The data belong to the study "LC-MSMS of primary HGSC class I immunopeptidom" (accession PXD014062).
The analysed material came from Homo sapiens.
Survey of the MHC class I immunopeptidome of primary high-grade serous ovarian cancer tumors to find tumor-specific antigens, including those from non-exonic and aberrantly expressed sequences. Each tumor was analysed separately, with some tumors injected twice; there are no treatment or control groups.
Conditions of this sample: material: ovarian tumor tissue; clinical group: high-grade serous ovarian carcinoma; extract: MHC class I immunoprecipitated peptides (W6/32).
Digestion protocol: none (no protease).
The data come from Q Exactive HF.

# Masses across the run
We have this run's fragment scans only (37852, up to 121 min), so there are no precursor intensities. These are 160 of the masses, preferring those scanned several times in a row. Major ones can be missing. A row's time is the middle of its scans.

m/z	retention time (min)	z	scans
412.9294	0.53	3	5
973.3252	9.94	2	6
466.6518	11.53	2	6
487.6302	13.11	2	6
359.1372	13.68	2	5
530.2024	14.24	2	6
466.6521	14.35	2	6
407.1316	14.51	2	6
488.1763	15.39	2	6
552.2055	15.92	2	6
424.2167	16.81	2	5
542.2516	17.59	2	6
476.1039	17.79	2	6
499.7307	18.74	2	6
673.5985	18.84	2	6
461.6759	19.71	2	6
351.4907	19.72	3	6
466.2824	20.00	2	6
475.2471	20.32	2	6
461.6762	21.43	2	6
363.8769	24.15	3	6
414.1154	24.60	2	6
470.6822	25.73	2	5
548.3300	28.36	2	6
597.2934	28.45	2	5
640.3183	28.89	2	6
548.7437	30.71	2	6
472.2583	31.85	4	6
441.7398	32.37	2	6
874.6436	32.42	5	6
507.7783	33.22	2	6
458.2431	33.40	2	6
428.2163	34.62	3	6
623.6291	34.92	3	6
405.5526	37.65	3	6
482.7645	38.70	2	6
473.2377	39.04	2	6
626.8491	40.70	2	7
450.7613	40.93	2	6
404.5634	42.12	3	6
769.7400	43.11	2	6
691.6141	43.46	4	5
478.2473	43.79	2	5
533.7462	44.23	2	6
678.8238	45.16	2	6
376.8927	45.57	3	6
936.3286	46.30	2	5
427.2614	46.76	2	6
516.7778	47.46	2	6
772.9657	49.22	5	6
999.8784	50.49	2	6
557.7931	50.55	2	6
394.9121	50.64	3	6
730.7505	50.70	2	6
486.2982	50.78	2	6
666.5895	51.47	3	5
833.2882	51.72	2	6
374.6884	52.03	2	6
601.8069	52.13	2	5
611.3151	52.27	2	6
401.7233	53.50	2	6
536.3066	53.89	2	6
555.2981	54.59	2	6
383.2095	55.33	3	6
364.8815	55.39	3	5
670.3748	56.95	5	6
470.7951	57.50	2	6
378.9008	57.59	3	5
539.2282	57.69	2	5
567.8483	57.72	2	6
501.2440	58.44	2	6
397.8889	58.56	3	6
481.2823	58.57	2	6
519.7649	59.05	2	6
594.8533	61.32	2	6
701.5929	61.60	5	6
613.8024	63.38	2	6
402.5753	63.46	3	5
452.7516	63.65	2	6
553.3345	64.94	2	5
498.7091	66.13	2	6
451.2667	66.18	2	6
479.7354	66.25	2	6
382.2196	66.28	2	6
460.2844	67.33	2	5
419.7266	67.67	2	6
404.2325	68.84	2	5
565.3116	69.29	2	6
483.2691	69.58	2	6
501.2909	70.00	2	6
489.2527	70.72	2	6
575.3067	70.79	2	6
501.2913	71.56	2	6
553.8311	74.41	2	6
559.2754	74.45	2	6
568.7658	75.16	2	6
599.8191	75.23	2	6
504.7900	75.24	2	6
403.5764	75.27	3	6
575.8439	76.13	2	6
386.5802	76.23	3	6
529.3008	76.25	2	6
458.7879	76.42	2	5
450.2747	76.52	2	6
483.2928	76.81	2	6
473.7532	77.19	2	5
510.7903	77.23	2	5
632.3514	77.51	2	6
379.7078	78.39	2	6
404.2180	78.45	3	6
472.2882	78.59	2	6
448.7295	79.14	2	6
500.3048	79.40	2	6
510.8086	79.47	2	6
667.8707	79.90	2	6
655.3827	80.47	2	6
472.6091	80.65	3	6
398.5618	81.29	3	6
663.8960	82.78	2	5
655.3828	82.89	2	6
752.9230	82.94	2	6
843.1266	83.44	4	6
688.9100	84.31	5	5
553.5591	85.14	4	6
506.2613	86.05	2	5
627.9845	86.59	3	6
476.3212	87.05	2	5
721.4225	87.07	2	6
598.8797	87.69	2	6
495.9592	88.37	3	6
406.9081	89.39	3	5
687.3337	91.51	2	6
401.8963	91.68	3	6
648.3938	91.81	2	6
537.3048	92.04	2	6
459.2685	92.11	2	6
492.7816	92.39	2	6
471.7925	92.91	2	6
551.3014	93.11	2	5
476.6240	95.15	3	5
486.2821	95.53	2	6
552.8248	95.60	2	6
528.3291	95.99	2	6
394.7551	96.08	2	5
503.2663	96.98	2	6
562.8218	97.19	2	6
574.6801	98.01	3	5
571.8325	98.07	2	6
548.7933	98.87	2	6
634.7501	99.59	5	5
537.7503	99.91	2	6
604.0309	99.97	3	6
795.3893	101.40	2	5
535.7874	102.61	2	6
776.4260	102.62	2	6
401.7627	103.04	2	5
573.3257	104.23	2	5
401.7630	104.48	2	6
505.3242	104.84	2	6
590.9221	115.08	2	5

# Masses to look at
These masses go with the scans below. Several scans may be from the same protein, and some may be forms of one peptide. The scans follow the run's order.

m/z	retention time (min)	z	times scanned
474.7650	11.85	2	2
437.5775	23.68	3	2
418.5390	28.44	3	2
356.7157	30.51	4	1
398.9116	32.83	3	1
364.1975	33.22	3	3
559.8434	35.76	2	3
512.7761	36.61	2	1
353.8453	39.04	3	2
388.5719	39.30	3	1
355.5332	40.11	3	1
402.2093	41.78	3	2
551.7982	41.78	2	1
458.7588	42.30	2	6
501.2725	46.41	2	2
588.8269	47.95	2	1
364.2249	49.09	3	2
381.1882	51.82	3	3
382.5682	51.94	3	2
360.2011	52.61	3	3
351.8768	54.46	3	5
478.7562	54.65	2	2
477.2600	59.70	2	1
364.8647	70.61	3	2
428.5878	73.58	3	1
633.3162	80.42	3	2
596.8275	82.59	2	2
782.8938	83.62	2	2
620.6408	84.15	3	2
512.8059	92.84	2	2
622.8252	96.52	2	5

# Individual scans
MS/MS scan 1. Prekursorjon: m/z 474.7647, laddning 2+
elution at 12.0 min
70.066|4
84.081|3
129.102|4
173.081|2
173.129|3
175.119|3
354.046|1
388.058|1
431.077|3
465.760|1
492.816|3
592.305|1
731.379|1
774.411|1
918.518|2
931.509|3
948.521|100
What it could be: {"SIRTASASR": 0.90}
From: Keratin, type II cytoskeletal 7 (KRT7, P08729) (or a close relative)
Fragment matches:
70.066|4 none
84.081|3 none
129.102|4 none
173.081|2 none
173.129|3 a2
175.119|3 y1
354.046|1 none
388.058|1 none
431.077|3 none
465.760|1 precursor-H2O++
492.816|3 none
592.305|1 y6
731.379|1 y7-NH3
774.411|1 b8
918.518|2 none
931.509|3 none
948.521|100 precursor

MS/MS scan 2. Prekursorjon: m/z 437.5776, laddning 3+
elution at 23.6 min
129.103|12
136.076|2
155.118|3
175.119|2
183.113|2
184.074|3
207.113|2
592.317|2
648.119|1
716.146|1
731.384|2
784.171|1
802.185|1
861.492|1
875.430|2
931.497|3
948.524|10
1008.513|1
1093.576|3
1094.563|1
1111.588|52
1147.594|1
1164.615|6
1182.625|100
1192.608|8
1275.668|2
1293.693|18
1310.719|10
What it could be: {"KAYSIRTASASR": 0.90}
From: Keratin, type II cytoskeletal 7 (KRT7, P08729) (or a close relative)
Fragment matches:
129.103|12 none
136.076|2 imm Y
155.118|3 none
175.119|2 y1
183.113|2 b2-NH3
184.074|3 none
207.113|2 none
592.317|2 none
648.119|1 none
716.146|1 none
731.384|2 y7-NH3
784.171|1 none
802.185|1 none
861.492|1 y8
875.430|2 none
931.497|3 y9-NH3
948.524|10 y9
1008.513|1 none
1093.576|3 y10-H2O
1094.563|1 y10-NH3
1111.588|52 y10
1147.594|1 none
1164.615|6 y11-H2O
1182.625|100 y11
1192.608|8 none
1275.668|2 none
1293.693|18 none
1310.719|10 precursor

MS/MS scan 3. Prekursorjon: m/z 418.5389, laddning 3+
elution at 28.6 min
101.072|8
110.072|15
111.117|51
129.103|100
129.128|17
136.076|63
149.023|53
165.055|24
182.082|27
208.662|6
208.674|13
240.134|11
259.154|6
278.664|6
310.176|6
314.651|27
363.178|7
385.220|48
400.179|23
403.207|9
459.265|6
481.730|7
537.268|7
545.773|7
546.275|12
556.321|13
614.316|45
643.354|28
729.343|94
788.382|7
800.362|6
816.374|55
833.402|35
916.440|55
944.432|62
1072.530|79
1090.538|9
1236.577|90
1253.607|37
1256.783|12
What it could be: {"RRWDDSQKY": 0.99}
From: Hsp90 co-chaperone Cdc37 (CDC37, Q16543)
Fragment matches:
101.072|8 imm Q
110.072|15 none
111.117|51 none
129.103|100 none
129.128|17 none
136.076|63 imm Y
149.023|53 none
165.055|24 none
182.082|27 y1
208.662|6 none
208.674|13 none
240.134|11 none
259.154|6 none
278.664|6 none
310.176|6 y2
314.651|27 none
363.178|7 none
385.220|48 none
400.179|23 b6-NH3++
403.207|9 none
459.265|6 none
481.730|7 none
537.268|7 none
545.773|7 none
546.275|12 none
556.321|13 none
614.316|45 b4
643.354|28 none
729.343|94 b5
788.382|7 a6
800.362|6 none
816.374|55 b6
833.402|35 none
916.440|55 a7
944.432|62 b7
1072.530|79 b8
1090.538|9 none
1236.577|90 none
1253.607|37 precursor
1256.783|12 none

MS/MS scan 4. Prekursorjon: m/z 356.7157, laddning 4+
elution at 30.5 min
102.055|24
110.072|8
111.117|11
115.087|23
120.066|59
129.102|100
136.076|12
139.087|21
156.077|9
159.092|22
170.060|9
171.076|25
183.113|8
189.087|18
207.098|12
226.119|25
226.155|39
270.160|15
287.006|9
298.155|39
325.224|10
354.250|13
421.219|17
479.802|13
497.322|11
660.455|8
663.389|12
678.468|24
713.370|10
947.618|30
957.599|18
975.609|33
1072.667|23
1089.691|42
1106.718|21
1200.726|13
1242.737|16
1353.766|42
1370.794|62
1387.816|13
What it could be: {"KWPKKPKVPQST": 0.90}
From: Ribosomal L1 domain-containing protein 1 (RSL1D1, O76021)
Fragment matches:
102.055|24 y1-H2O
110.072|8 none
111.117|11 none
115.087|23 none
120.066|59 y1
129.102|100 none
136.076|12 none
139.087|21 none
156.077|9 none
159.092|22 imm W
170.060|9 none
171.076|25 none
183.113|8 none
189.087|18 y2-H2O
207.098|12 y2
226.119|25 none
226.155|39 none
270.160|15 none
287.006|9 none
298.155|39 b2-NH3
325.224|10 PKV internal
354.250|13 PKK internal
421.219|17 none
479.802|13 none
497.322|11 none
660.455|8 none
663.389|12 none
678.468|24 PKKPKV internal
713.370|10 none
947.618|30 none
957.599|18 none
975.609|33 b8-NH3
1072.667|23 b9-NH3
1089.691|42 b9
1106.718|21 none
1200.726|13 b10-NH3
1242.737|16 none
1353.766|42 none
1370.794|62 none
1387.816|13 none

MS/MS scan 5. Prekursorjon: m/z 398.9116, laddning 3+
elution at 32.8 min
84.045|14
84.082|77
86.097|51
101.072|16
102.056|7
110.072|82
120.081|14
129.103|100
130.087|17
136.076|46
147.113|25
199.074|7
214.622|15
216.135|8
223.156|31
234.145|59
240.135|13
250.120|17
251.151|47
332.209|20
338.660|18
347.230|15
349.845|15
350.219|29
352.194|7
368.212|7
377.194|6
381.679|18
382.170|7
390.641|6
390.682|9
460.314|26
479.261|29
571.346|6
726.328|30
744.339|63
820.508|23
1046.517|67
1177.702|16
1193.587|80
What it could be: {"HIIEGKGLISK": 0.99}
From: Regulator of G-protein signaling 3 (RGS3, P49796)
Fragment matches:
84.045|14 imm E-H2O
84.082|77 imm K-NH3
86.097|51 imm L/I
101.072|16 none
102.056|7 imm E
110.072|82 imm H
120.081|14 none
129.103|100 y1-H2O
130.087|17 y1-NH3
136.076|46 none
147.113|25 y1
199.074|7 none
214.622|15 none
216.135|8 y2-H2O
223.156|31 a2
234.145|59 y2
240.135|13 none
250.120|17 none
251.151|47 b2
332.209|20 none
338.660|18 none
347.230|15 y3
349.845|15 none
350.219|29 none
352.194|7 none
368.212|7 b7++
377.194|6 none
381.679|18 none
382.170|7 none
390.641|6 none
390.682|9 none
460.314|26 y4
479.261|29 none
571.346|6 none
726.328|30 none
744.339|63 none
820.508|23 none
1046.517|67 none
1177.702|16 none
1193.587|80 none

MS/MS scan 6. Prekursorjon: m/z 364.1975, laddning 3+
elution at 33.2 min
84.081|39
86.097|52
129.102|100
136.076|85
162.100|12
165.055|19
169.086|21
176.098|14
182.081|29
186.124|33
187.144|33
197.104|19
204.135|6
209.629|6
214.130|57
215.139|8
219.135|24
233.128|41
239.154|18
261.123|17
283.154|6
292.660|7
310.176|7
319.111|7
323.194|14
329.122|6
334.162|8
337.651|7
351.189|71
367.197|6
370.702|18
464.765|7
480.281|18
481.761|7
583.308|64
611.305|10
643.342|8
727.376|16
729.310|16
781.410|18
What it could be: {"GRHPYLGKY": 0.99}
From: Aldehyde oxidase (AOX1, Q06278)
Fragment matches:
84.081|39 imm K-NH3
86.097|52 imm L/I
129.102|100 none
136.076|85 imm Y
162.100|12 none
165.055|19 none
169.086|21 none
176.098|14 b3++
182.081|29 y1
186.124|33 GK internal
187.144|33 none
197.104|19 b2-NH3
204.135|6 none
209.629|6 none
214.130|57 b2
215.139|8 none
219.135|24 none
233.128|41 PY-CO internal
239.154|18 none
261.123|17 PY internal
283.154|6 none
292.660|7 none
310.176|7 y2
319.111|7 none
323.194|14 a3
329.122|6 none
334.162|8 b3-NH3
337.651|7 none
351.189|71 b3
367.197|6 y3
370.702|18 y6++
464.765|7 none
480.281|18 y4
481.761|7 none
583.308|64 a5
611.305|10 b5
643.342|8 y5
727.376|16 none
729.310|16 none
781.410|18 b7

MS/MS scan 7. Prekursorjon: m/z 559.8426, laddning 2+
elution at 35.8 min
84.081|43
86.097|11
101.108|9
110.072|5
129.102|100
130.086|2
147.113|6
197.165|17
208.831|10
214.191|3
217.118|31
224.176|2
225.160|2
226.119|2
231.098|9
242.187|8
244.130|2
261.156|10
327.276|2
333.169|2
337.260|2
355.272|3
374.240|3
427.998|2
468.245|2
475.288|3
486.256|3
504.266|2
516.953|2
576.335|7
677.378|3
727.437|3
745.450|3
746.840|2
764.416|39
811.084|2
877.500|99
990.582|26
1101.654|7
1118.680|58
What it could be: {"KIISTTTLNK": 0.99}
From: Keratin, type II cytoskeletal 4 (KRT4, P19013) (or a close relative), a common contaminant
Fragment matches:
84.081|43 imm K-NH3
86.097|11 imm L/I
101.108|9 a1
110.072|5 none
129.102|100 y1-H2O
130.086|2 y1-NH3
147.113|6 y1
197.165|17 none
208.831|10 none
214.191|3 a2
217.118|31 none
224.176|2 b2-H2O
225.160|2 b2-NH3
226.119|2 none
231.098|9 none
242.187|8 b2
244.130|2 y2-NH3
261.156|10 y2
327.276|2 a3
333.169|2 none
337.260|2 b3-H2O
355.272|3 b3
374.240|3 y3
427.998|2 none
468.245|2 none
475.288|3 y4
486.256|3 none
504.266|2 none
516.953|2 none
576.335|7 y5
677.378|3 y6
727.437|3 b7-H2O
745.450|3 b7
746.840|2 none
764.416|39 y7
811.084|2 none
877.500|99 y8
990.582|26 y9
1101.654|7 none
1118.680|58 precursor

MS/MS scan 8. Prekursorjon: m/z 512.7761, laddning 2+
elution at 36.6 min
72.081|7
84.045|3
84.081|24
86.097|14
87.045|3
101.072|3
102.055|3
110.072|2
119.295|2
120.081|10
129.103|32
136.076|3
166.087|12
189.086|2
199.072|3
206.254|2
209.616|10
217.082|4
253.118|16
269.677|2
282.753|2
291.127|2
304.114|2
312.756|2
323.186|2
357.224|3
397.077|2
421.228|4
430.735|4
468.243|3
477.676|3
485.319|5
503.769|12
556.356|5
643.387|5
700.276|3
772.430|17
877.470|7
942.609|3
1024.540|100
What it could be: {"SRLKASESF": 0.99}
From: UBA-like domain-containing protein 1 (UBALD1, Q8TB05)
Fragment matches:
72.081|7 none
84.045|3 imm E-H2O
84.081|24 imm K-NH3
86.097|14 imm L/I
87.045|3 none
101.072|3 none
102.055|3 imm E
110.072|2 none
119.295|2 none
120.081|10 imm F
129.103|32 none
136.076|3 none
166.087|12 y1
189.086|2 none
199.072|3 none
206.254|2 none
209.616|10 none
217.082|4 none
253.118|16 y2
269.677|2 b5-H2O++
282.753|2 none
291.127|2 none
304.114|2 SES internal
312.756|2 none
323.186|2 none
357.224|3 b3
397.077|2 none
421.228|4 b8-H2O++
430.735|4 none
468.243|3 none
477.676|3 none
485.319|5 b4
503.769|12 precursor-H2O++
556.356|5 b5
643.387|5 b6
700.276|3 none
772.430|17 b7
877.470|7 none
942.609|3 none
1024.540|100 precursor

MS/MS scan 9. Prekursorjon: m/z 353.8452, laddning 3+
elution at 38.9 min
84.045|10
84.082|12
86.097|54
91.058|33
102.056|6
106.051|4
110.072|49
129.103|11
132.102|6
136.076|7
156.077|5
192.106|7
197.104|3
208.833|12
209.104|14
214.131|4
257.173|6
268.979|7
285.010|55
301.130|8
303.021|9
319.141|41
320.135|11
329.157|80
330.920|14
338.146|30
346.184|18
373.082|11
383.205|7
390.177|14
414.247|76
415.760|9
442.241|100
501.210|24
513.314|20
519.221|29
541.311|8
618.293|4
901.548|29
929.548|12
What it could be: {"GRDIVEAHY": 0.99}
From: Glutamine synthetase (GLUL, P15104)
Fragment matches:
84.045|10 imm E-H2O
84.082|12 none
86.097|54 imm L/I
91.058|33 none
102.056|6 imm E
106.051|4 none
110.072|49 imm H
129.103|11 none
132.102|6 none
136.076|7 imm Y
156.077|5 b3-H2O++
192.106|7 none
197.104|3 b2-NH3
208.833|12 none
209.104|14 AH internal
214.131|4 b2
257.173|6 none
268.979|7 none
285.010|55 none
301.130|8 y2-H2O
303.021|9 none
319.141|41 y2
320.135|11 EAH-H2O internal
329.157|80 b3
330.920|14 none
338.146|30 EAH internal
346.184|18 none
373.082|11 none
383.205|7 none
390.177|14 y3
414.247|76 a4
415.760|9 none
442.241|100 b4
501.210|24 y4-H2O
513.314|20 a5
519.221|29 y4
541.311|8 b5
618.293|4 y5
901.548|29 none
929.548|12 none

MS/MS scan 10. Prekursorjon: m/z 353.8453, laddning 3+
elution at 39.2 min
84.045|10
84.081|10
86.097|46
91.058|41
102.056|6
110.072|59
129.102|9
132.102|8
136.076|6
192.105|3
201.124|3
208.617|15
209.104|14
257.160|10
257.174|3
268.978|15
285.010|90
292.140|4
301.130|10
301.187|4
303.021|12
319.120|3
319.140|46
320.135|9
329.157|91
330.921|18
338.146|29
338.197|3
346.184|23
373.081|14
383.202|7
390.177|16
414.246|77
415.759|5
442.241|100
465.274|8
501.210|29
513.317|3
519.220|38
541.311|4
The same precursor as scan 9 and at about the same time. The peaks in common include that scan's b3, b4, b5, y2, y3 and y4.
What it could be: {"GRDIVEAHY": 0.99}
From: Glutamine synthetase (GLUL, P15104)
Fragment matches:
84.045|10 imm E-H2O
84.081|10 none
86.097|46 imm L/I
91.058|41 none
102.056|6 imm E
110.072|59 imm H
129.102|9 none
132.102|8 none
136.076|6 imm Y
192.105|3 none
201.124|3 none
208.617|15 none
209.104|14 AH internal
257.160|10 none
257.174|3 none
268.978|15 none
285.010|90 none
292.140|4 none
301.130|10 y2-H2O
301.187|4 none
303.021|12 none
319.120|3 none
319.140|46 y2
320.135|9 EAH-H2O internal
329.157|91 b3
330.921|18 none
338.146|29 EAH internal
338.197|3 none
346.184|23 none
373.081|14 none
383.202|7 none
390.177|16 y3
414.246|77 a4
415.759|5 none
442.241|100 b4
465.274|8 none
501.210|29 y4-H2O
513.317|3 a5
519.220|38 y4
541.311|4 b5

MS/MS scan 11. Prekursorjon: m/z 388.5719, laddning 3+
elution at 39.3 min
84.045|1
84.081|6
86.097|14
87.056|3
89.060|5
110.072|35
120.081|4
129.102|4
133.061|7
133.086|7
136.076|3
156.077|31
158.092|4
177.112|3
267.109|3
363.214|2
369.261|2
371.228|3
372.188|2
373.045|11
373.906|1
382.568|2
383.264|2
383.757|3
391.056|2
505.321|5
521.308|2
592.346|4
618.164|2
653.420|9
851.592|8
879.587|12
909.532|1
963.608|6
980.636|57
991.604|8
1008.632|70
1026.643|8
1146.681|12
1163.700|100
What it could be: {"RVIQRILEH": 0.99}
From: Pumilio homolog 1 (PUM1, Q14671) (or a close relative)
Fragment matches:
84.045|1 imm E-H2O
84.081|6 none
86.097|14 imm L/I
87.056|3 none
89.060|5 none
110.072|35 imm H
120.081|4 b2-NH3++
129.102|4 none
133.061|7 none
133.086|7 none
136.076|3 none
156.077|31 y1
158.092|4 none
177.112|3 none
267.109|3 y2-H2O
363.214|2 none
369.261|2 b3
371.228|3 none
372.188|2 none
373.045|11 none
373.906|1 none
382.568|2 precursor-H2O+++
383.264|2 none
383.757|3 b6++
391.056|2 none
505.321|5 none
521.308|2 none
592.346|4 none
618.164|2 none
653.420|9 b5
851.592|8 a7
879.587|12 b7
909.532|1 none
963.608|6 none
980.636|57 a8
991.604|8 b8-NH3
1008.632|70 b8
1026.643|8 none
1146.681|12 none
1163.700|100 precursor

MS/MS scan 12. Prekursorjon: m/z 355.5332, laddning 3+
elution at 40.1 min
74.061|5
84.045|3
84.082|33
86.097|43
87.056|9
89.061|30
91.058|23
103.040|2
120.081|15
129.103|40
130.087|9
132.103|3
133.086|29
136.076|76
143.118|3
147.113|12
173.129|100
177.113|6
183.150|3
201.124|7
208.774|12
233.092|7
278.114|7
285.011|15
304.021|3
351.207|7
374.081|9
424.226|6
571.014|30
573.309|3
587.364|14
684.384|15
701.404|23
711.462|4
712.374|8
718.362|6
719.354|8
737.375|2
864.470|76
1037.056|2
What it could be: {"SLYNLRGNK": 0.99}
From: Keratin, type II cytoskeletal 4 (KRT4, P19013) (or a close relative), a common contaminant
Fragment matches:
74.061|5 y1++
84.045|3 none
84.082|33 imm K-NH3
86.097|43 imm L/I
87.056|9 imm N
89.061|30 none
91.058|23 none
103.040|2 none
120.081|15 none
129.103|40 y1-H2O
130.087|9 y1-NH3
132.103|3 none
133.086|29 none
136.076|76 imm Y
143.118|3 none
147.113|12 y1
173.129|100 a2
177.113|6 none
183.150|3 none
201.124|7 b2
208.774|12 none
233.092|7 none
278.114|7 YN internal
285.011|15 none
304.021|3 none
351.207|7 y6++
374.081|9 none
424.226|6 y7-NH3++
571.014|30 none
573.309|3 b5-H2O
587.364|14 y5
684.384|15 y6-NH3
701.404|23 y6
711.462|4 none
712.374|8 none
718.362|6 none
719.354|8 none
737.375|2 none
864.470|76 y7
1037.056|2 none

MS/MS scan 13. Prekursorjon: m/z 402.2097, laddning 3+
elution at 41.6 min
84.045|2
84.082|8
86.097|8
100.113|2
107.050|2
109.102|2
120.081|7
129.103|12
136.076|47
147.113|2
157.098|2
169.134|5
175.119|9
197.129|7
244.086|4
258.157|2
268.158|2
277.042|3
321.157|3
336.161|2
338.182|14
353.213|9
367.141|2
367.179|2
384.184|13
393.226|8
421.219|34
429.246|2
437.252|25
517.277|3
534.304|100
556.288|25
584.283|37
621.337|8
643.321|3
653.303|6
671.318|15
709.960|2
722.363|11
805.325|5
What it could be: {"RTYYSPVYR": 0.99}
From: Plakophilin-4 (PKP4, Q99569)
Fragment matches:
84.045|2 none
84.082|8 none
86.097|8 none
100.113|2 none
107.050|2 none
109.102|2 none
120.081|7 none
129.103|12 none
136.076|47 imm Y
147.113|2 none
157.098|2 none
169.134|5 PV-CO internal
175.119|9 y1
197.129|7 PV internal
244.086|4 none
258.157|2 b2
268.158|2 none
277.042|3 none
321.157|3 y2-NH3
336.161|2 b5++
338.182|14 y2
353.213|9 none
367.141|2 none
367.179|2 none
384.184|13 none
393.226|8 a3
421.219|34 b3
429.246|2 none
437.252|25 y3
517.277|3 y4-NH3
534.304|100 y4
556.288|25 a4
584.283|37 b4
621.337|8 y5
643.321|3 a5
653.303|6 b5-H2O
671.318|15 b5
709.960|2 none
722.363|11 none
805.325|5 none

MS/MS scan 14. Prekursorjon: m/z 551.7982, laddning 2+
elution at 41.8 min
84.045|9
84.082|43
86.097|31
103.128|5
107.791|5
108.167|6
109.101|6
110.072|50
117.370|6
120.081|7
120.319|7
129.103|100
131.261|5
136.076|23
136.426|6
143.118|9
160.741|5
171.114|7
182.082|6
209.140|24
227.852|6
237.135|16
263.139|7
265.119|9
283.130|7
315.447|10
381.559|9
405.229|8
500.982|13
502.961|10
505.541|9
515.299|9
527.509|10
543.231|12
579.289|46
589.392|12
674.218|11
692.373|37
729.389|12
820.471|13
What it could be: {"HVENVIKTY": 0.99}
From: Serine/threonine-protein kinase LATS2 (LATS2, Q9NRM7)
Fragment matches:
84.045|9 imm E-H2O
84.082|43 imm K-NH3
86.097|31 imm L/I
103.128|5 none
107.791|5 none
108.167|6 none
109.101|6 none
110.072|50 imm H
117.370|6 none
120.081|7 none
120.319|7 none
129.103|100 none
131.261|5 none
136.076|23 imm Y
136.426|6 none
143.118|9 none
160.741|5 none
171.114|7 none
182.082|6 y1
209.140|24 a2
227.852|6 none
237.135|16 b2
263.139|7 none
265.119|9 y2-H2O
283.130|7 y2
315.447|10 none
381.559|9 none
405.229|8 none
500.982|13 none
502.961|10 none
505.541|9 none
515.299|9 none
527.509|10 none
543.231|12 none
579.289|46 b5
589.392|12 none
674.218|11 none
692.373|37 b6
729.389|12 none
820.471|13 b7

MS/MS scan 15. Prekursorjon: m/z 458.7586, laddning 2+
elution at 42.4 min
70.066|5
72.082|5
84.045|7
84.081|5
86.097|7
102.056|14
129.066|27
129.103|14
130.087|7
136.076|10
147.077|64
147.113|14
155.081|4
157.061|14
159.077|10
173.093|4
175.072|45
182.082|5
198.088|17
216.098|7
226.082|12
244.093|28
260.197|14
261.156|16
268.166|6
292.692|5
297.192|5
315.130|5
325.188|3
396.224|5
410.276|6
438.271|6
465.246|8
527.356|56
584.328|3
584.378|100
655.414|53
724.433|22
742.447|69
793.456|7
What it could be: {"SSSAGPGLLK": 0.99}
From: Keratin, type II cytoskeletal 7 (KRT7, P08729) (or a close relative)
Fragment matches:
70.066|5 imm P
72.082|5 none
84.045|7 none
84.081|5 imm K-NH3
86.097|7 imm L/I
102.056|14 none
129.066|27 AG internal
129.103|14 y1-H2O
130.087|7 y1-NH3
136.076|10 none
147.077|64 a2
147.113|14 y1
155.081|4 GP internal
157.061|14 b2-H2O
159.077|10 SA internal
173.093|4 none
175.072|45 b2
182.082|5 none
198.088|17 SAG-H2O internal
216.098|7 SAG internal
226.082|12 none
244.093|28 b3-H2O
260.197|14 y2
261.156|16 none
268.166|6 PGL internal
292.692|5 y6++
297.192|5 none
315.130|5 b4-H2O
325.188|3 GPGL internal
396.224|5 none
410.276|6 none
438.271|6 none
465.246|8 none
527.356|56 y5
584.328|3 none
584.378|100 y6
655.414|53 y7
724.433|22 y8-H2O
742.447|69 y8
793.456|7 none

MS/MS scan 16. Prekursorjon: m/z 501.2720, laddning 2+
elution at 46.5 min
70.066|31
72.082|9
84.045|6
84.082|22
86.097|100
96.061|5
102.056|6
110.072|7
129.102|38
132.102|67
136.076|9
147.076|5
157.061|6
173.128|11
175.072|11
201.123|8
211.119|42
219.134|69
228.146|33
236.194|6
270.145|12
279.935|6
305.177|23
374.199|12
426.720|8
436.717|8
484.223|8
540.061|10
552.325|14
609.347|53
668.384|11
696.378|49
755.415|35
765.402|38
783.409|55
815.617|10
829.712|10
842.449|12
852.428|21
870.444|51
What it could be: {"ARPGGLGSSSL": 0.99}
From: Keratin, type II cytoskeletal 7 (KRT7, P08729) (or a close relative)
Fragment matches:
70.066|31 imm P
72.082|9 none
84.045|6 none
84.082|22 none
86.097|100 imm L/I
96.061|5 none
102.056|6 none
110.072|7 none
129.102|38 none
132.102|67 y1
136.076|9 none
147.076|5 SS-CO internal
157.061|6 SS-H2O internal
173.128|11 none
175.072|11 SS internal
201.123|8 y2-H2O
211.119|42 b2-NH3
219.134|69 y2
228.146|33 b2
236.194|6 none
270.145|12 none
279.935|6 none
305.177|23 b7++
374.199|12 none
426.720|8 b10-H2O++
436.717|8 none
484.223|8 none
540.061|10 none
552.325|14 b6
609.347|53 b7
668.384|11 a8
696.378|49 b8
755.415|35 a9
765.402|38 b9-H2O
783.409|55 b9
815.617|10 none
829.712|10 none
842.449|12 a10
852.428|21 b10-H2O
870.444|51 b10

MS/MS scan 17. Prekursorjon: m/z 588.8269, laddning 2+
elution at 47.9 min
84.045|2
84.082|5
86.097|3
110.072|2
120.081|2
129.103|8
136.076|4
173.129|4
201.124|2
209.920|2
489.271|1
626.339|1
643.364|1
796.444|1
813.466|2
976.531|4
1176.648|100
What it could be: {"SLYGLGASRPR": 0.90}
From: Keratin, type II cytoskeletal 7 (KRT7, P08729) (or a close relative)
Fragment matches:
84.045|2 none
84.082|5 none
86.097|3 imm L/I
110.072|2 none
120.081|2 none
129.103|8 none
136.076|4 imm Y
173.129|4 a2
201.124|2 b2
209.920|2 none
489.271|1 none
626.339|1 y6-NH3
643.364|1 y6
796.444|1 y8-NH3
813.466|2 y8
976.531|4 y9
1176.648|100 precursor

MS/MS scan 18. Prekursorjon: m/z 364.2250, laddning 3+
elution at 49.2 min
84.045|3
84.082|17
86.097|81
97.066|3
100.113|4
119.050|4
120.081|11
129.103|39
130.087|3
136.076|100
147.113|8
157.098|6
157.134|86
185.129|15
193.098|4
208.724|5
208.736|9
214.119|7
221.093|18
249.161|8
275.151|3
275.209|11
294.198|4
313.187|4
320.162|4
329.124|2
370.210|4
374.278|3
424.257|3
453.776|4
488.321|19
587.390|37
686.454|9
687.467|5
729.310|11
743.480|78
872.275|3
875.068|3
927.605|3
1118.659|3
What it could be: {"ALYGVVNVKK": 0.99}
From: F-box only protein 21 (FBXO21, O94952)
Fragment matches:
84.045|3 none
84.082|17 imm K-NH3
86.097|81 imm L/I
97.066|3 none
100.113|4 none
119.050|4 none
120.081|11 none
129.103|39 y1-H2O
130.087|3 y1-NH3
136.076|100 imm Y
147.113|8 y1
157.098|6 GV internal
157.134|86 a2
185.129|15 b2
193.098|4 YG-CO internal
208.724|5 none
208.736|9 none
214.119|7 VN internal
221.093|18 YG internal
249.161|8 none
275.151|3 none
275.209|11 y2
294.198|4 y5++
313.187|4 VVN internal
320.162|4 YGV internal
329.124|2 none
370.210|4 GVVN internal
374.278|3 y3
424.257|3 none
453.776|4 y8++
488.321|19 y4
587.390|37 y5
686.454|9 y6
687.467|5 none
729.310|11 none
743.480|78 y7
872.275|3 none
875.068|3 none
927.605|3 none
1118.659|3 none

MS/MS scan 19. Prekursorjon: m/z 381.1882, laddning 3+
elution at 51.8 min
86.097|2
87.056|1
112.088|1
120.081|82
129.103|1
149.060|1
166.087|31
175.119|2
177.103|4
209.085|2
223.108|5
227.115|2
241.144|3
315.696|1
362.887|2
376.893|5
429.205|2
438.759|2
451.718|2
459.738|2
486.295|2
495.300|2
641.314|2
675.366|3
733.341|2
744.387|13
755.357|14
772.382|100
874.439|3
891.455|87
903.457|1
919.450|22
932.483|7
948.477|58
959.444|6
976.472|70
What it could be: {"SRSGRGGNFGF": 0.90}
From: Heterogeneous nuclear ribonucleoproteins A2/B1 (HNRNPA2B1, P22626)
Fragment matches:
86.097|2 none
87.056|1 imm N
112.088|1 imm R-NH3
120.081|82 imm F
129.103|1 none
149.060|1 none
166.087|31 y1
175.119|2 none
177.103|4 none
209.085|2 none
223.108|5 y2
227.115|2 b2-NH3
241.144|3 none
315.696|1 none
362.887|2 none
376.893|5 none
429.205|2 none
438.759|2 none
451.718|2 b9-NH3++
459.738|2 none
486.295|2 none
495.300|2 none
641.314|2 b7-NH3
675.366|3 none
733.341|2 none
744.387|13 a8
755.357|14 b8-NH3
772.382|100 b8
874.439|3 none
891.455|87 a9
903.457|1 none
919.450|22 b9
932.483|7 none
948.477|58 a10
959.444|6 b10-NH3
976.472|70 b10

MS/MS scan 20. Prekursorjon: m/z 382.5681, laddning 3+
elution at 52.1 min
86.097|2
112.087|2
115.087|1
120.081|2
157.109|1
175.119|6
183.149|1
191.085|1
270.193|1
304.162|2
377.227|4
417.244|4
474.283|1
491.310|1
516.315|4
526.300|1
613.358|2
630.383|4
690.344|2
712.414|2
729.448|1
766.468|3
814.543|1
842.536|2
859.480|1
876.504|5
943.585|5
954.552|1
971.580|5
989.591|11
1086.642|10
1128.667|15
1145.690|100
What it could be: {"RLFGRVLER": 0.99}
From: Endoplasmic reticulum protein SC65 (P3H4, Q92791)
Fragment matches:
86.097|2 imm L/I
112.087|2 imm R-NH3
115.087|1 none
120.081|2 imm F
157.109|1 y1-H2O
175.119|6 y1
183.149|1 none
191.085|1 none
270.193|1 b2
304.162|2 y2
377.227|4 none
417.244|4 y3
474.283|1 b4
491.310|1 none
516.315|4 y4
526.300|1 none
613.358|2 b5-NH3
630.383|4 b5
690.344|2 none
712.414|2 none
729.448|1 b6
766.468|3 none
814.543|1 a7
842.536|2 b7
859.480|1 y7-NH3
876.504|5 y7
943.585|5 a8
954.552|1 b8-NH3
971.580|5 b8
989.591|11 y8
1086.642|10 none
1128.667|15 none
1145.690|100 precursor

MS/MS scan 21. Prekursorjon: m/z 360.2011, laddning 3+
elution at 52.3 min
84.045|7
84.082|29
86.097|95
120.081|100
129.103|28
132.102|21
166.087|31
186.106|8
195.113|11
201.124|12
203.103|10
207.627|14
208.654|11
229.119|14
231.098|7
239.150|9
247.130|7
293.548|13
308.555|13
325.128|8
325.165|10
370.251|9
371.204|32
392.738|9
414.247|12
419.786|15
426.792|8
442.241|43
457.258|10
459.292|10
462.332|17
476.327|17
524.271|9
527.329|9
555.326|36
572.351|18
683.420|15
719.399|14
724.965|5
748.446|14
What it could be: {"VRDALKTEF": 0.99}
From: ATP synthase F(1) complex subunit epsilon, mitochondrial (ATP5F1E, P56381) (or a close relative)
Fragment matches:
84.045|7 imm E-H2O
84.082|29 imm K-NH3
86.097|95 imm L/I
120.081|100 imm F
129.103|28 none
132.102|21 none
166.087|31 y1
186.106|8 b3++
195.113|11 none
201.124|12 none
203.103|10 TE-CO internal
207.627|14 none
208.654|11 none
229.119|14 none
231.098|7 TE internal
239.150|9 b2-NH3
247.130|7 none
293.548|13 none
308.555|13 none
325.128|8 none
325.165|10 none
370.251|9 none
371.204|32 b3
392.738|9 b7++
414.247|12 a4
419.786|15 none
426.792|8 none
442.241|43 b4
457.258|10 b8++
459.292|10 none
462.332|17 none
476.327|17 none
524.271|9 y4
527.329|9 a5
555.326|36 b5
572.351|18 none
683.420|15 b6
719.399|14 none
724.965|5 none
748.446|14 none

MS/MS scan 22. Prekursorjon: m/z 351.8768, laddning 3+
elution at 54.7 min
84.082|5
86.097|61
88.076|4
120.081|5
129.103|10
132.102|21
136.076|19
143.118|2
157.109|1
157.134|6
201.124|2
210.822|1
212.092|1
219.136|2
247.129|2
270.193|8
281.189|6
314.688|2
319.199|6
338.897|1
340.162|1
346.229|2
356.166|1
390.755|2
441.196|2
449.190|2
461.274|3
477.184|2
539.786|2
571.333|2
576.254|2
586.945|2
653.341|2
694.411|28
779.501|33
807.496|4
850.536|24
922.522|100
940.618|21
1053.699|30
What it could be: {"RIPNRGIDL": 0.99}
From: Matrin-3 (MATR3, P43243)
Fragment matches:
84.082|5 none
86.097|61 imm L/I
88.076|4 none
120.081|5 none
129.103|10 none
132.102|21 y1
136.076|19 none
143.118|2 none
157.109|1 none
157.134|6 none
201.124|2 none
210.822|1 none
212.092|1 none
219.136|2 none
247.129|2 y2
270.193|8 b2
281.189|6 none
314.688|2 none
319.199|6 b5++
338.897|1 none
340.162|1 none
346.229|2 none
356.166|1 none
390.755|2 none
441.196|2 none
449.190|2 none
461.274|3 none
477.184|2 none
539.786|2 none
571.333|2 none
576.254|2 none
586.945|2 none
653.341|2 PNRGID internal
694.411|28 b6
779.501|33 a7
807.496|4 b7
850.536|24 none
922.522|100 b8
940.618|21 none
1053.699|30 none

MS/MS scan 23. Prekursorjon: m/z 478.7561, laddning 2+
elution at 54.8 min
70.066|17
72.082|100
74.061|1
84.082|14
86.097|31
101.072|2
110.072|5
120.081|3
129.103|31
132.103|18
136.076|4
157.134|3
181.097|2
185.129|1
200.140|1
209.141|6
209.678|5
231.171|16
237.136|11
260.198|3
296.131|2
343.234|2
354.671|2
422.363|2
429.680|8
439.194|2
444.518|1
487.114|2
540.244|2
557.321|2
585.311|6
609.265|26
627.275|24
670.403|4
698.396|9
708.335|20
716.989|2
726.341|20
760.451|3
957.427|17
What it could be: {"HVSDTSVVL": 0.99}
From: Keratin, type II cytoskeletal 4 (KRT4, P19013) (or a close relative), a common contaminant
Fragment matches:
70.066|17 none
72.082|100 imm V
74.061|1 imm T
84.082|14 none
86.097|31 imm L/I
101.072|2 none
110.072|5 imm H
120.081|3 none
129.103|31 none
132.103|18 y1
136.076|4 none
157.134|3 none
181.097|2 none
185.129|1 none
200.140|1 none
209.141|6 a2
209.678|5 none
231.171|16 y2
237.136|11 b2
260.198|3 none
296.131|2 none
343.234|2 none
354.671|2 b7-H2O++
422.363|2 none
429.680|8 none
439.194|2 b4
444.518|1 none
487.114|2 none
540.244|2 b5
557.321|2 none
585.311|6 none
609.265|26 b6-H2O
627.275|24 b6
670.403|4 none
698.396|9 none
708.335|20 b7-H2O
716.989|2 none
726.341|20 b7
760.451|3 none
957.427|17 none

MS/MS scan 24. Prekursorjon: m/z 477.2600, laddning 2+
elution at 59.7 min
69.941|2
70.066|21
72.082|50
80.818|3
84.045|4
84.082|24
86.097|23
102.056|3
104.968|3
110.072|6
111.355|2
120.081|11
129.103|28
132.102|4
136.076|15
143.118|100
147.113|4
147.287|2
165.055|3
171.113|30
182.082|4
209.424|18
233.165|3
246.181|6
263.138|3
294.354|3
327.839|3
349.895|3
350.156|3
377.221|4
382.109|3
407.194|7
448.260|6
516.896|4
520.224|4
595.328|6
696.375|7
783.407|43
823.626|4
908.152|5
What it could be: {"AVSTFAMVK": 0.99}
From: 7-dehydrocholesterol reductase (DHCR7, Q9UBM7)
Fragment matches:
69.941|2 none
70.066|21 none
72.082|50 imm V
80.818|3 none
84.045|4 none
84.082|24 imm K-NH3
86.097|23 none
102.056|3 none
104.968|3 none
110.072|6 none
111.355|2 none
120.081|11 imm F
129.103|28 y1-H2O
132.102|4 none
136.076|15 none
143.118|100 a2
147.113|4 y1
147.287|2 none
165.055|3 none
171.113|30 b2
182.082|4 none
209.424|18 none
233.165|3 none
246.181|6 y2
263.138|3 none
294.354|3 none
327.839|3 none
349.895|3 none
350.156|3 FAM internal
377.221|4 y3
382.109|3 none
407.194|7 STFA internal
448.260|6 y4
516.896|4 none
520.224|4 none
595.328|6 y5
696.375|7 y6
783.407|43 y7
823.626|4 none
908.152|5 none

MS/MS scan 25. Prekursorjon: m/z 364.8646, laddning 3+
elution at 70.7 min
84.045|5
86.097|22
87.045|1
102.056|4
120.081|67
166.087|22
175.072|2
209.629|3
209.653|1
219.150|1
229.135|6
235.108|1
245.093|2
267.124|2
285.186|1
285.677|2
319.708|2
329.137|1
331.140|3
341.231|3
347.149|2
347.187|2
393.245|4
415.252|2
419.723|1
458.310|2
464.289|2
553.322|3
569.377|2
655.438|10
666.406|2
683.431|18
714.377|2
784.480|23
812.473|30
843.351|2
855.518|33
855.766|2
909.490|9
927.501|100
What it could be: {"GRSRLLEDF": 0.98}
From: Pumilio homolog 1 (PUM1, Q14671) (or a close relative)
Fragment matches:
84.045|5 imm E-H2O
86.097|22 imm L/I
87.045|1 none
102.056|4 imm E
120.081|67 imm F
166.087|22 y1
175.072|2 none
209.629|3 none
209.653|1 none
219.150|1 none
229.135|6 b4++
235.108|1 none
245.093|2 none
267.124|2 none
285.186|1 none
285.677|2 b5++
319.708|2 none
329.137|1 none
331.140|3 none
341.231|3 none
347.149|2 none
347.187|2 none
393.245|4 none
415.252|2 none
419.723|1 none
458.310|2 none
464.289|2 none
553.322|3 b5-NH3
569.377|2 none
655.438|10 a6
666.406|2 b6-NH3
683.431|18 b6
714.377|2 none
784.480|23 a7
812.473|30 b7
843.351|2 none
855.518|33 none
855.766|2 none
909.490|9 b8-H2O
927.501|100 b8

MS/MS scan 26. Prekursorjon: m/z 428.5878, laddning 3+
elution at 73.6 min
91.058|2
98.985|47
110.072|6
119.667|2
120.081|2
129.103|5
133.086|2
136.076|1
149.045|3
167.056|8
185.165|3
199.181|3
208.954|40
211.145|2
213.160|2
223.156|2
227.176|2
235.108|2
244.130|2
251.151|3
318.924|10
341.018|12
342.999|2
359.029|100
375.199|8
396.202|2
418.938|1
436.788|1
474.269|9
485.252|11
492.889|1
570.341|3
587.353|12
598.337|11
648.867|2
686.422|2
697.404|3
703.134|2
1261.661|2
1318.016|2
What it could be: {"HLYALVLVNNK": 0.99}
From: Biglycan (BGN, P21810)
Fragment matches:
91.058|2 none
98.985|47 none
110.072|6 imm H
119.667|2 none
120.081|2 none
129.103|5 y1-H2O
133.086|2 none
136.076|1 imm Y
149.045|3 none
167.056|8 none
185.165|3 none
199.181|3 none
208.954|40 none
211.145|2 none
213.160|2 none
223.156|2 a2
227.176|2 none
235.108|2 none
244.130|2 y2-NH3
251.151|3 b2
318.924|10 none
341.018|12 none
342.999|2 none
359.029|100 none
375.199|8 y3
396.202|2 b3-H2O
418.938|1 none
436.788|1 none
474.269|9 y4
485.252|11 b4
492.889|1 none
570.341|3 a5
587.353|12 y5
598.337|11 b5
648.867|2 none
686.422|2 y6
697.404|3 b6
703.134|2 none
1261.661|2 none
1318.016|2 none

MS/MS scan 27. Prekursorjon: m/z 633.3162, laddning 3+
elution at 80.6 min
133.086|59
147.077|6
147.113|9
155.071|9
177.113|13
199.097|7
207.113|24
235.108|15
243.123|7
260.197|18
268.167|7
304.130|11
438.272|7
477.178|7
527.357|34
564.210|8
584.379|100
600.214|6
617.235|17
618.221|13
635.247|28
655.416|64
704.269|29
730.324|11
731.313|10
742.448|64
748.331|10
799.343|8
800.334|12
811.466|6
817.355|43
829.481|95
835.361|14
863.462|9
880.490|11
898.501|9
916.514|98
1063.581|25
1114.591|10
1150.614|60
Relative to scan 15, this peptide measures about 981.42 Da heavier. Recurring here: that scan's y1, y2, y5, y6, y7 and y8.
What it could be: {"GTM[Oxidation]GSNALSFSSSAGPGLLK": 0.99}
From: Keratin, type II cytoskeletal 7 (KRT7, P08729) (or a close relative)
Fragment matches:
133.086|59 none
147.077|6 none
147.113|9 y1
155.071|9 none
177.113|13 none
199.097|7 none
207.113|24 SF-CO internal
235.108|15 SF internal
243.123|7 none
260.197|18 y2
268.167|7 PGL internal
304.130|11 none
438.272|7 none
477.178|7 none
527.357|34 y5
564.210|8 b6
584.379|100 y6
600.214|6 none
617.235|17 b7-H2O
618.221|13 b7-NH3
635.247|28 b7
655.416|64 y7
704.269|29 none
730.324|11 b8-H2O
731.313|10 none
742.448|64 y8
748.331|10 b8
799.343|8 none
800.334|12 none
811.466|6 y9-H2O
817.355|43 b9-H2O
829.481|95 y9
835.361|14 b9
863.462|9 none
880.490|11 none
898.501|9 y10-H2O
916.514|98 y10
1063.581|25 y11
1114.591|10 none
1150.614|60 y12

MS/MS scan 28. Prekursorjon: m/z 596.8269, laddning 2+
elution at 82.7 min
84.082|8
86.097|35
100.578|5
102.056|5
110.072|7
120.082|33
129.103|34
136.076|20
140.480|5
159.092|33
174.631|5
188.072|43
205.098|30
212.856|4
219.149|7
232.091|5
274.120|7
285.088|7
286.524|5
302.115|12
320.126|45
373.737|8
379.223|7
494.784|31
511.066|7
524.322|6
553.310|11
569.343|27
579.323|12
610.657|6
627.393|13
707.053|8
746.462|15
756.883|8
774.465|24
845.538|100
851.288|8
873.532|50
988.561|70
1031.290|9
What it could be: {"KRTIQFVDW": 0.99}
From: Tubulin alpha-1A chain (TUBA1A, Q71U36) (or a close relative)
Fragment matches:
84.082|8 imm K-NH3
86.097|35 imm L/I
100.578|5 none
102.056|5 none
110.072|7 none
120.082|33 imm F
129.103|34 none
136.076|20 none
140.480|5 none
159.092|33 imm W
174.631|5 none
188.072|43 none
205.098|30 y1
212.856|4 none
219.149|7 none
232.091|5 none
274.120|7 none
285.088|7 none
286.524|5 none
302.115|12 y2-H2O
320.126|45 y2
373.737|8 none
379.223|7 b6-NH3++
494.784|31 b8++
511.066|7 none
524.322|6 none
553.310|11 none
569.343|27 none
579.323|12 none
610.657|6 none
627.393|13 b5
707.053|8 none
746.462|15 none
756.883|8 none
774.465|24 b6
845.538|100 a7
851.288|8 none
873.532|50 b7
988.561|70 b8
1031.290|9 none

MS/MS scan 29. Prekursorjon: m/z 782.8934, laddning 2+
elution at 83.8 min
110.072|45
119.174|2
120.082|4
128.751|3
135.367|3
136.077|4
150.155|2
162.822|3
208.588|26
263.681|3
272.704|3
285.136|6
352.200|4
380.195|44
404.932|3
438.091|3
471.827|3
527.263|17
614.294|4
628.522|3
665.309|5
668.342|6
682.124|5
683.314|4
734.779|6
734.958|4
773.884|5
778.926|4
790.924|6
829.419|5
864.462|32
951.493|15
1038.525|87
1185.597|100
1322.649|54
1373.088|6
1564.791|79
What it could be: {"[Acetyl]-SIHFSSPVFTSRSA": 0.90}
From: Keratin, type II cytoskeletal 7 (KRT7, P08729) (or a close relative)
Fragment matches:
110.072|45 imm H
119.174|2 none
120.082|4 imm F
128.751|3 none
135.367|3 none
136.077|4 none
150.155|2 none
162.822|3 none
208.588|26 none
263.681|3 none
272.704|3 none
285.136|6 HF internal
352.200|4 a3
380.195|44 b3
404.932|3 none
438.091|3 none
471.827|3 none
527.263|17 b4
614.294|4 b5
628.522|3 none
665.309|5 none
668.342|6 y6
682.124|5 none
683.314|4 b6-H2O
734.779|6 none
734.958|4 none
773.884|5 precursor-H2O++
778.926|4 none
790.924|6 none
829.419|5 none
864.462|32 y8
951.493|15 y9
1038.525|87 y10
1185.597|100 y11
1322.649|54 y12
1373.088|6 none
1564.791|79 precursor

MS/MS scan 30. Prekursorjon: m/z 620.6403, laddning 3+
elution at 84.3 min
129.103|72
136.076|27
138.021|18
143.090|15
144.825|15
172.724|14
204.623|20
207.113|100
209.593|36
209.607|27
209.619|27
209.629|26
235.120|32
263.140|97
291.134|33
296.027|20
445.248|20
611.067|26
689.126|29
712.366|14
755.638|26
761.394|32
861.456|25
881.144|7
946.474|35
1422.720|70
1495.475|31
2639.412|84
What it could be: not identified

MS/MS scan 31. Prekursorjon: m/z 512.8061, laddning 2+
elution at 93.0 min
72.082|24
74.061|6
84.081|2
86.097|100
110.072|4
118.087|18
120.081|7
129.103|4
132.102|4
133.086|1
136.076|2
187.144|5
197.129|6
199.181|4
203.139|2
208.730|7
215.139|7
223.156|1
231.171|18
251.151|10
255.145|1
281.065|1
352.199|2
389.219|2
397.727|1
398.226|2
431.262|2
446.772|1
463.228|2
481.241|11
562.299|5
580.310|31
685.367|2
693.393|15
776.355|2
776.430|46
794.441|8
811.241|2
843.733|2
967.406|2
What it could be: {"HLTEVLTLV": 0.99}
From: GDH/6PGL endoplasmic bifunctional protein (H6PD, O95479)
Fragment matches:
72.082|24 imm V
74.061|6 imm T
84.081|2 none
86.097|100 imm L/I
110.072|4 imm H
118.087|18 y1
120.081|7 none
129.103|4 none
132.102|4 none
133.086|1 none
136.076|2 none
187.144|5 LT-CO internal
197.129|6 LT-H2O internal
199.181|4 none
203.139|2 none
208.730|7 none
215.139|7 LT internal
223.156|1 a2
231.171|18 y2
251.151|10 b2
255.145|1 none
281.065|1 none
352.199|2 b3
389.219|2 none
397.727|1 b7++
398.226|2 none
431.262|2 none
446.772|1 none
463.228|2 b4-H2O
481.241|11 b4
562.299|5 b5-H2O
580.310|31 b5
685.367|2 none
693.393|15 b6
776.355|2 none
776.430|46 b7-H2O
794.441|8 b7
811.241|2 none
843.733|2 none
967.406|2 none

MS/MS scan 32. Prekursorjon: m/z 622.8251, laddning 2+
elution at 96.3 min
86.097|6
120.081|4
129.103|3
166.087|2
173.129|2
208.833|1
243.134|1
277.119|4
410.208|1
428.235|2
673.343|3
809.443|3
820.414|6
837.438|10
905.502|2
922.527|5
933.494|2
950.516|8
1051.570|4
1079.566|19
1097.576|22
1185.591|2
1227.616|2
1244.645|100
What it could be: {"RRDYVFIEF": 0.99}
From: Prostaglandin E synthase 3 (PTGES3, Q15185)
Fragment matches:
86.097|6 imm L/I
120.081|4 imm F
129.103|3 none
166.087|2 y1
173.129|2 none
208.833|1 none
243.134|1 none
277.119|4 y2-H2O
410.208|1 YVF internal
428.235|2 b3
673.343|3 b5-NH3
809.443|3 a6
820.414|6 b6-NH3
837.438|10 b6
905.502|2 none
922.527|5 a7
933.494|2 b7-NH3
950.516|8 b7
1051.570|4 a8
1079.566|19 b8
1097.576|22 none
1185.591|2 none
1227.616|2 none
1244.645|100 precursor

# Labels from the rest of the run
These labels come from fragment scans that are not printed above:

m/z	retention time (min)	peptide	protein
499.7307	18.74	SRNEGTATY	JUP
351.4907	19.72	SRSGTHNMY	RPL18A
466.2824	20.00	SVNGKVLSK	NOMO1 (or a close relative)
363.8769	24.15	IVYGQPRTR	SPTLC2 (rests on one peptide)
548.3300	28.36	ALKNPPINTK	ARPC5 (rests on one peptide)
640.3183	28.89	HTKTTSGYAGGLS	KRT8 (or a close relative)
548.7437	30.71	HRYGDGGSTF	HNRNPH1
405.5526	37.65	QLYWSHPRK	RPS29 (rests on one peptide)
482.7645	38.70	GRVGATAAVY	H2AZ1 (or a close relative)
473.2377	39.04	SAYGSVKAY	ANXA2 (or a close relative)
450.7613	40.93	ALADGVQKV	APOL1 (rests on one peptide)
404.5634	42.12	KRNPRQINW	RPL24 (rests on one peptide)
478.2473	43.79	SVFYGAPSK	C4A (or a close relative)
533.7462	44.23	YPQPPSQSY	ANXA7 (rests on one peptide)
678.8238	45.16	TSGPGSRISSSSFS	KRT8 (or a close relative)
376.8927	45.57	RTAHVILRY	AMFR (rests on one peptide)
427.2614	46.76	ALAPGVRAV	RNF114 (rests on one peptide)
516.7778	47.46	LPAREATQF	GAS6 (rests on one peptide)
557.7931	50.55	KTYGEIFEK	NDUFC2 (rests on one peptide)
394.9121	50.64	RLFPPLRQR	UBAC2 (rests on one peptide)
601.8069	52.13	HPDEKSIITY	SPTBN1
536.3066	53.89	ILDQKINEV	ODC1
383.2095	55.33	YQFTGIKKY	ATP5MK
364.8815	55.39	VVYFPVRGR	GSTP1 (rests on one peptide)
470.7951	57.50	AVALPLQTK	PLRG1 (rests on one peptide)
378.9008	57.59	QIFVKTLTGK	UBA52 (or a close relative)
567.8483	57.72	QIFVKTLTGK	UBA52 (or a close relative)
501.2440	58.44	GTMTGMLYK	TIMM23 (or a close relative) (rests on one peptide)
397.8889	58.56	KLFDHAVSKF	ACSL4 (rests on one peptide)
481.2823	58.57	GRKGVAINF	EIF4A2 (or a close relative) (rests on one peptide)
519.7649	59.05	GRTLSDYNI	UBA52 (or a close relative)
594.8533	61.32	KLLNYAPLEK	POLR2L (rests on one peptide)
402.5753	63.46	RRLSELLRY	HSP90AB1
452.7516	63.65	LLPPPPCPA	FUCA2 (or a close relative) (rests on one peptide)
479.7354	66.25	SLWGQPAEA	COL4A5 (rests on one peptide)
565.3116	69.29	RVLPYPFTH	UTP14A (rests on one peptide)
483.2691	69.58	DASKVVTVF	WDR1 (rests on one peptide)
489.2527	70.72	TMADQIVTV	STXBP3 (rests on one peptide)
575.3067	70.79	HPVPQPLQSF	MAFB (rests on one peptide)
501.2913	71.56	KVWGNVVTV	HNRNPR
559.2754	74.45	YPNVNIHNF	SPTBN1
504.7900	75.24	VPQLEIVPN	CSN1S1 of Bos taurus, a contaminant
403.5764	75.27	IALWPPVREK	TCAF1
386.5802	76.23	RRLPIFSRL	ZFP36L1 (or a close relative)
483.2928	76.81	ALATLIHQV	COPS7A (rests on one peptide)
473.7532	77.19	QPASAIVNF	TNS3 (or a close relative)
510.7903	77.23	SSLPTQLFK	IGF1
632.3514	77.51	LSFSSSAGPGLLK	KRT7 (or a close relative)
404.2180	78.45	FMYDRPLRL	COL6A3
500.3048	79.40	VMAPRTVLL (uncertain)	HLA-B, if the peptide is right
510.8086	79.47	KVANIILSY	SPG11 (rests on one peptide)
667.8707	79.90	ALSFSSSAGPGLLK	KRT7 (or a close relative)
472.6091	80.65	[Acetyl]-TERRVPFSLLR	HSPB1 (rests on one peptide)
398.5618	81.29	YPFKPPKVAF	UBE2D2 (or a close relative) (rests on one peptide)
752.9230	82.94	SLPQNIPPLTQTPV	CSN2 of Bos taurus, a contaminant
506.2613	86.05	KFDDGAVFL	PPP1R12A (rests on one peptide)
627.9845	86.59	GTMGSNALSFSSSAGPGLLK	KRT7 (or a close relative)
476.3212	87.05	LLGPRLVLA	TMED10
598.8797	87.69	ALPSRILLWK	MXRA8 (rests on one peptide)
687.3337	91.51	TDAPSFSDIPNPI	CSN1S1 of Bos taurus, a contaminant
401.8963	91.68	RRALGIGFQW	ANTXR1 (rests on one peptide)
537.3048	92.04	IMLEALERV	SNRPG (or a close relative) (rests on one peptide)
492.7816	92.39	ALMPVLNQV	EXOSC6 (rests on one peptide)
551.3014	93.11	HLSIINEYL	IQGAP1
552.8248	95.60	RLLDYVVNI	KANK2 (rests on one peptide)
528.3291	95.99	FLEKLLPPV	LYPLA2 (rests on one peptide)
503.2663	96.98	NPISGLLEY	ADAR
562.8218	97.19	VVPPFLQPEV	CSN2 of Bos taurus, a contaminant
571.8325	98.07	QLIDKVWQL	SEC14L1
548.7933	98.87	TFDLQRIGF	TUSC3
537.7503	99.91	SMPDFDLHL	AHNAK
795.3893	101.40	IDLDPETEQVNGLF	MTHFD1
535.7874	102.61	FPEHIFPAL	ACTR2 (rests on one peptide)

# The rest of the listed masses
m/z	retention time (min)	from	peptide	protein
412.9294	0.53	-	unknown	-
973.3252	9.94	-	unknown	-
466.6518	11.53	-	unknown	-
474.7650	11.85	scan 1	SIRTASASR	KRT7 (or a close relative)
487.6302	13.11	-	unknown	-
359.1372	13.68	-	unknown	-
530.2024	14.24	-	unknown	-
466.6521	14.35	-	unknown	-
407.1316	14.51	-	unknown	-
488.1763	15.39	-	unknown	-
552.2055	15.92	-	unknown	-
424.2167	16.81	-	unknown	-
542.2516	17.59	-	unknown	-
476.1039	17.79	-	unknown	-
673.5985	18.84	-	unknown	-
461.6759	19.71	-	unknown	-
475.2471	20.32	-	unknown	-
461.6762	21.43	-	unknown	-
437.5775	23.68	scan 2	KAYSIRTASASR	KRT7 (or a close relative)
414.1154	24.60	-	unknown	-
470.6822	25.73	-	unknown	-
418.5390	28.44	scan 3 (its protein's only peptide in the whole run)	RRWDDSQKY	CDC37 (rests on one peptide)
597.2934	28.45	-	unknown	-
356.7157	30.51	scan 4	KWPKKPKVPQST	RSL1D1
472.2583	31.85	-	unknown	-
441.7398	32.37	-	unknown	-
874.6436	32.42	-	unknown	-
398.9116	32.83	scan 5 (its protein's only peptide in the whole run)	HIIEGKGLISK	RGS3 (rests on one peptide)
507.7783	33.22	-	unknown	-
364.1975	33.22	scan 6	GRHPYLGKY	AOX1
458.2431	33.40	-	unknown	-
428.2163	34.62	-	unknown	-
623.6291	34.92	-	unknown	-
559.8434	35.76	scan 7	KIISTTTLNK	KRT4 (or a close relative), a contaminant
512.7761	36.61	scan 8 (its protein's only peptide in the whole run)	SRLKASESF	UBALD1 (rests on one peptide)
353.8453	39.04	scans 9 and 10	GRDIVEAHY	GLUL
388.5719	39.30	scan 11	RVIQRILEH	PUM1 (or a close relative)
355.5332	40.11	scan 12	SLYNLRGNK	KRT4 (or a close relative), a contaminant
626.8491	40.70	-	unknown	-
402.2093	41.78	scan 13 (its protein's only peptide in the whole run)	RTYYSPVYR	PKP4 (rests on one peptide)
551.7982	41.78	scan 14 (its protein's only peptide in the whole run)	HVENVIKTY	LATS2 (rests on one peptide)
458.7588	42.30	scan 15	SSSAGPGLLK	KRT7 (or a close relative)
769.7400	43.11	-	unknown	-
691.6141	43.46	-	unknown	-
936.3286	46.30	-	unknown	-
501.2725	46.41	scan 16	ARPGGLGSSSL	KRT7 (or a close relative)
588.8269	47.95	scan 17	SLYGLGASRPR	KRT7 (or a close relative)
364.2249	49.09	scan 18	ALYGVVNVKK	FBXO21
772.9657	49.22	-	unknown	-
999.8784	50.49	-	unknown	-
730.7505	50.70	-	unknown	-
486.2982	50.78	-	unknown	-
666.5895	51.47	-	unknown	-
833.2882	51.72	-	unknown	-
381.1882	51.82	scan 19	SRSGRGGNFGF	HNRNPA2B1
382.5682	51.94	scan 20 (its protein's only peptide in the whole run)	RLFGRVLER	P3H4 (rests on one peptide)
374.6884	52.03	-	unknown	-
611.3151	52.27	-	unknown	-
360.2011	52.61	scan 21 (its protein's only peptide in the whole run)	VRDALKTEF	ATP5F1E (or a close relative) (rests on one peptide)
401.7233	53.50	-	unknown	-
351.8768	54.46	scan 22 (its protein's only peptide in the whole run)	RIPNRGIDL	MATR3 (rests on one peptide)
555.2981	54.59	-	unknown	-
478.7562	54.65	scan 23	HVSDTSVVL	KRT4 (or a close relative), a contaminant
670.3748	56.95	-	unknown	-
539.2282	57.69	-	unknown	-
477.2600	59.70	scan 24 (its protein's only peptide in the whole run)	AVSTFAMVK	DHCR7 (rests on one peptide)
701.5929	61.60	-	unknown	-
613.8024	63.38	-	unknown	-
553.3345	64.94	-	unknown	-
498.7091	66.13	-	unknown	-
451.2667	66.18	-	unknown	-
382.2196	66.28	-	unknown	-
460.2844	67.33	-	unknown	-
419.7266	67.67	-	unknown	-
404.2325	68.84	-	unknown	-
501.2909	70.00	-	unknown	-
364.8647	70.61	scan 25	GRSRLLEDF	PUM1 (or a close relative)
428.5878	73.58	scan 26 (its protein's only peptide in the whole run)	HLYALVLVNNK	BGN (rests on one peptide)
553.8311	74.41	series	likely a PEG-type polymer or detergent, one of a series 44.026 Da apart in neutral mass	-
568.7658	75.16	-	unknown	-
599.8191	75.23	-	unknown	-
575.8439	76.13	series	likely a PEG-type polymer or detergent, one of a series 44.026 Da apart in neutral mass	-
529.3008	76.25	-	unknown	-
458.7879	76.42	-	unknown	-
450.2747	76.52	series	likely a PEG-type polymer or detergent, one of a series 44.026 Da apart in neutral mass	-
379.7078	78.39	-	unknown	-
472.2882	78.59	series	likely a PEG-type polymer or detergent, one of a series 44.026 Da apart in neutral mass	-
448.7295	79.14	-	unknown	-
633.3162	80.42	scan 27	GTM[Oxidation]GSNALSFSSSAGPGLLK	KRT7 (or a close relative)
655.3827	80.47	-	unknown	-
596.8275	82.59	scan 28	KRTIQFVDW	TUBA1A (or a close relative)
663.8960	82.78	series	likely a PEG-type polymer or detergent, one of a series 44.026 Da apart in neutral mass	-
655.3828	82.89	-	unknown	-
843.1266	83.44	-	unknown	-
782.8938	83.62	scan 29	[Acetyl]-SIHFSSPVFTSRSA	KRT7 (or a close relative)
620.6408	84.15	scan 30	unknown	-
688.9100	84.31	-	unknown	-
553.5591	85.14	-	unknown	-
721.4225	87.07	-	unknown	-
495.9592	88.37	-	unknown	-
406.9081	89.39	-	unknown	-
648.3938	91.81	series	likely a PEG-type polymer or detergent, one of a series 44.026 Da apart in neutral mass	-
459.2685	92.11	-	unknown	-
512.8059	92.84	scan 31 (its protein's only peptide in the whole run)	HLTEVLTLV	H6PD (rests on one peptide)
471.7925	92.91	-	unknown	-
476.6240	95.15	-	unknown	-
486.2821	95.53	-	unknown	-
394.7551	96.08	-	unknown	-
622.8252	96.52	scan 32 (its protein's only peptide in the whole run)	RRDYVFIEF	PTGES3 (rests on one peptide)
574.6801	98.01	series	likely a PEG-type polymer or detergent, one of a series 44.026 Da apart in neutral mass	-
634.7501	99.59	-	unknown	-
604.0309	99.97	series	likely a PEG-type polymer or detergent, one of a series 44.026 Da apart in neutral mass	-
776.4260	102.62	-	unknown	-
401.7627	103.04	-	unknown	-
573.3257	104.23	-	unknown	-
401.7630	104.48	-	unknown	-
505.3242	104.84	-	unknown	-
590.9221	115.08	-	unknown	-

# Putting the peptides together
- Scans 1, 2, 15, 16, 17, 27 and 29: 7 peptides of Keratin, type II cytoskeletal 7 (KRT7, P08729). These scans cover residues 2-15, 29-48 and 434-464 of its 469 residues.
- Scans 7, 12 and 23: 3 peptides of Keratin, type II cytoskeletal 4 (KRT4, P19013), a common contaminant. These scans cover residues 51-59, 286-294 and 509-518 of its 520 residues. 1 of the peptides could also come from a close relative.
- Scans 11 and 25: 2 peptides of Pumilio homolog 1 (PUM1, Q14671). These scans cover residues 828-836 and 1008-1016 of its 1186 residues. Each could also come from a close relative.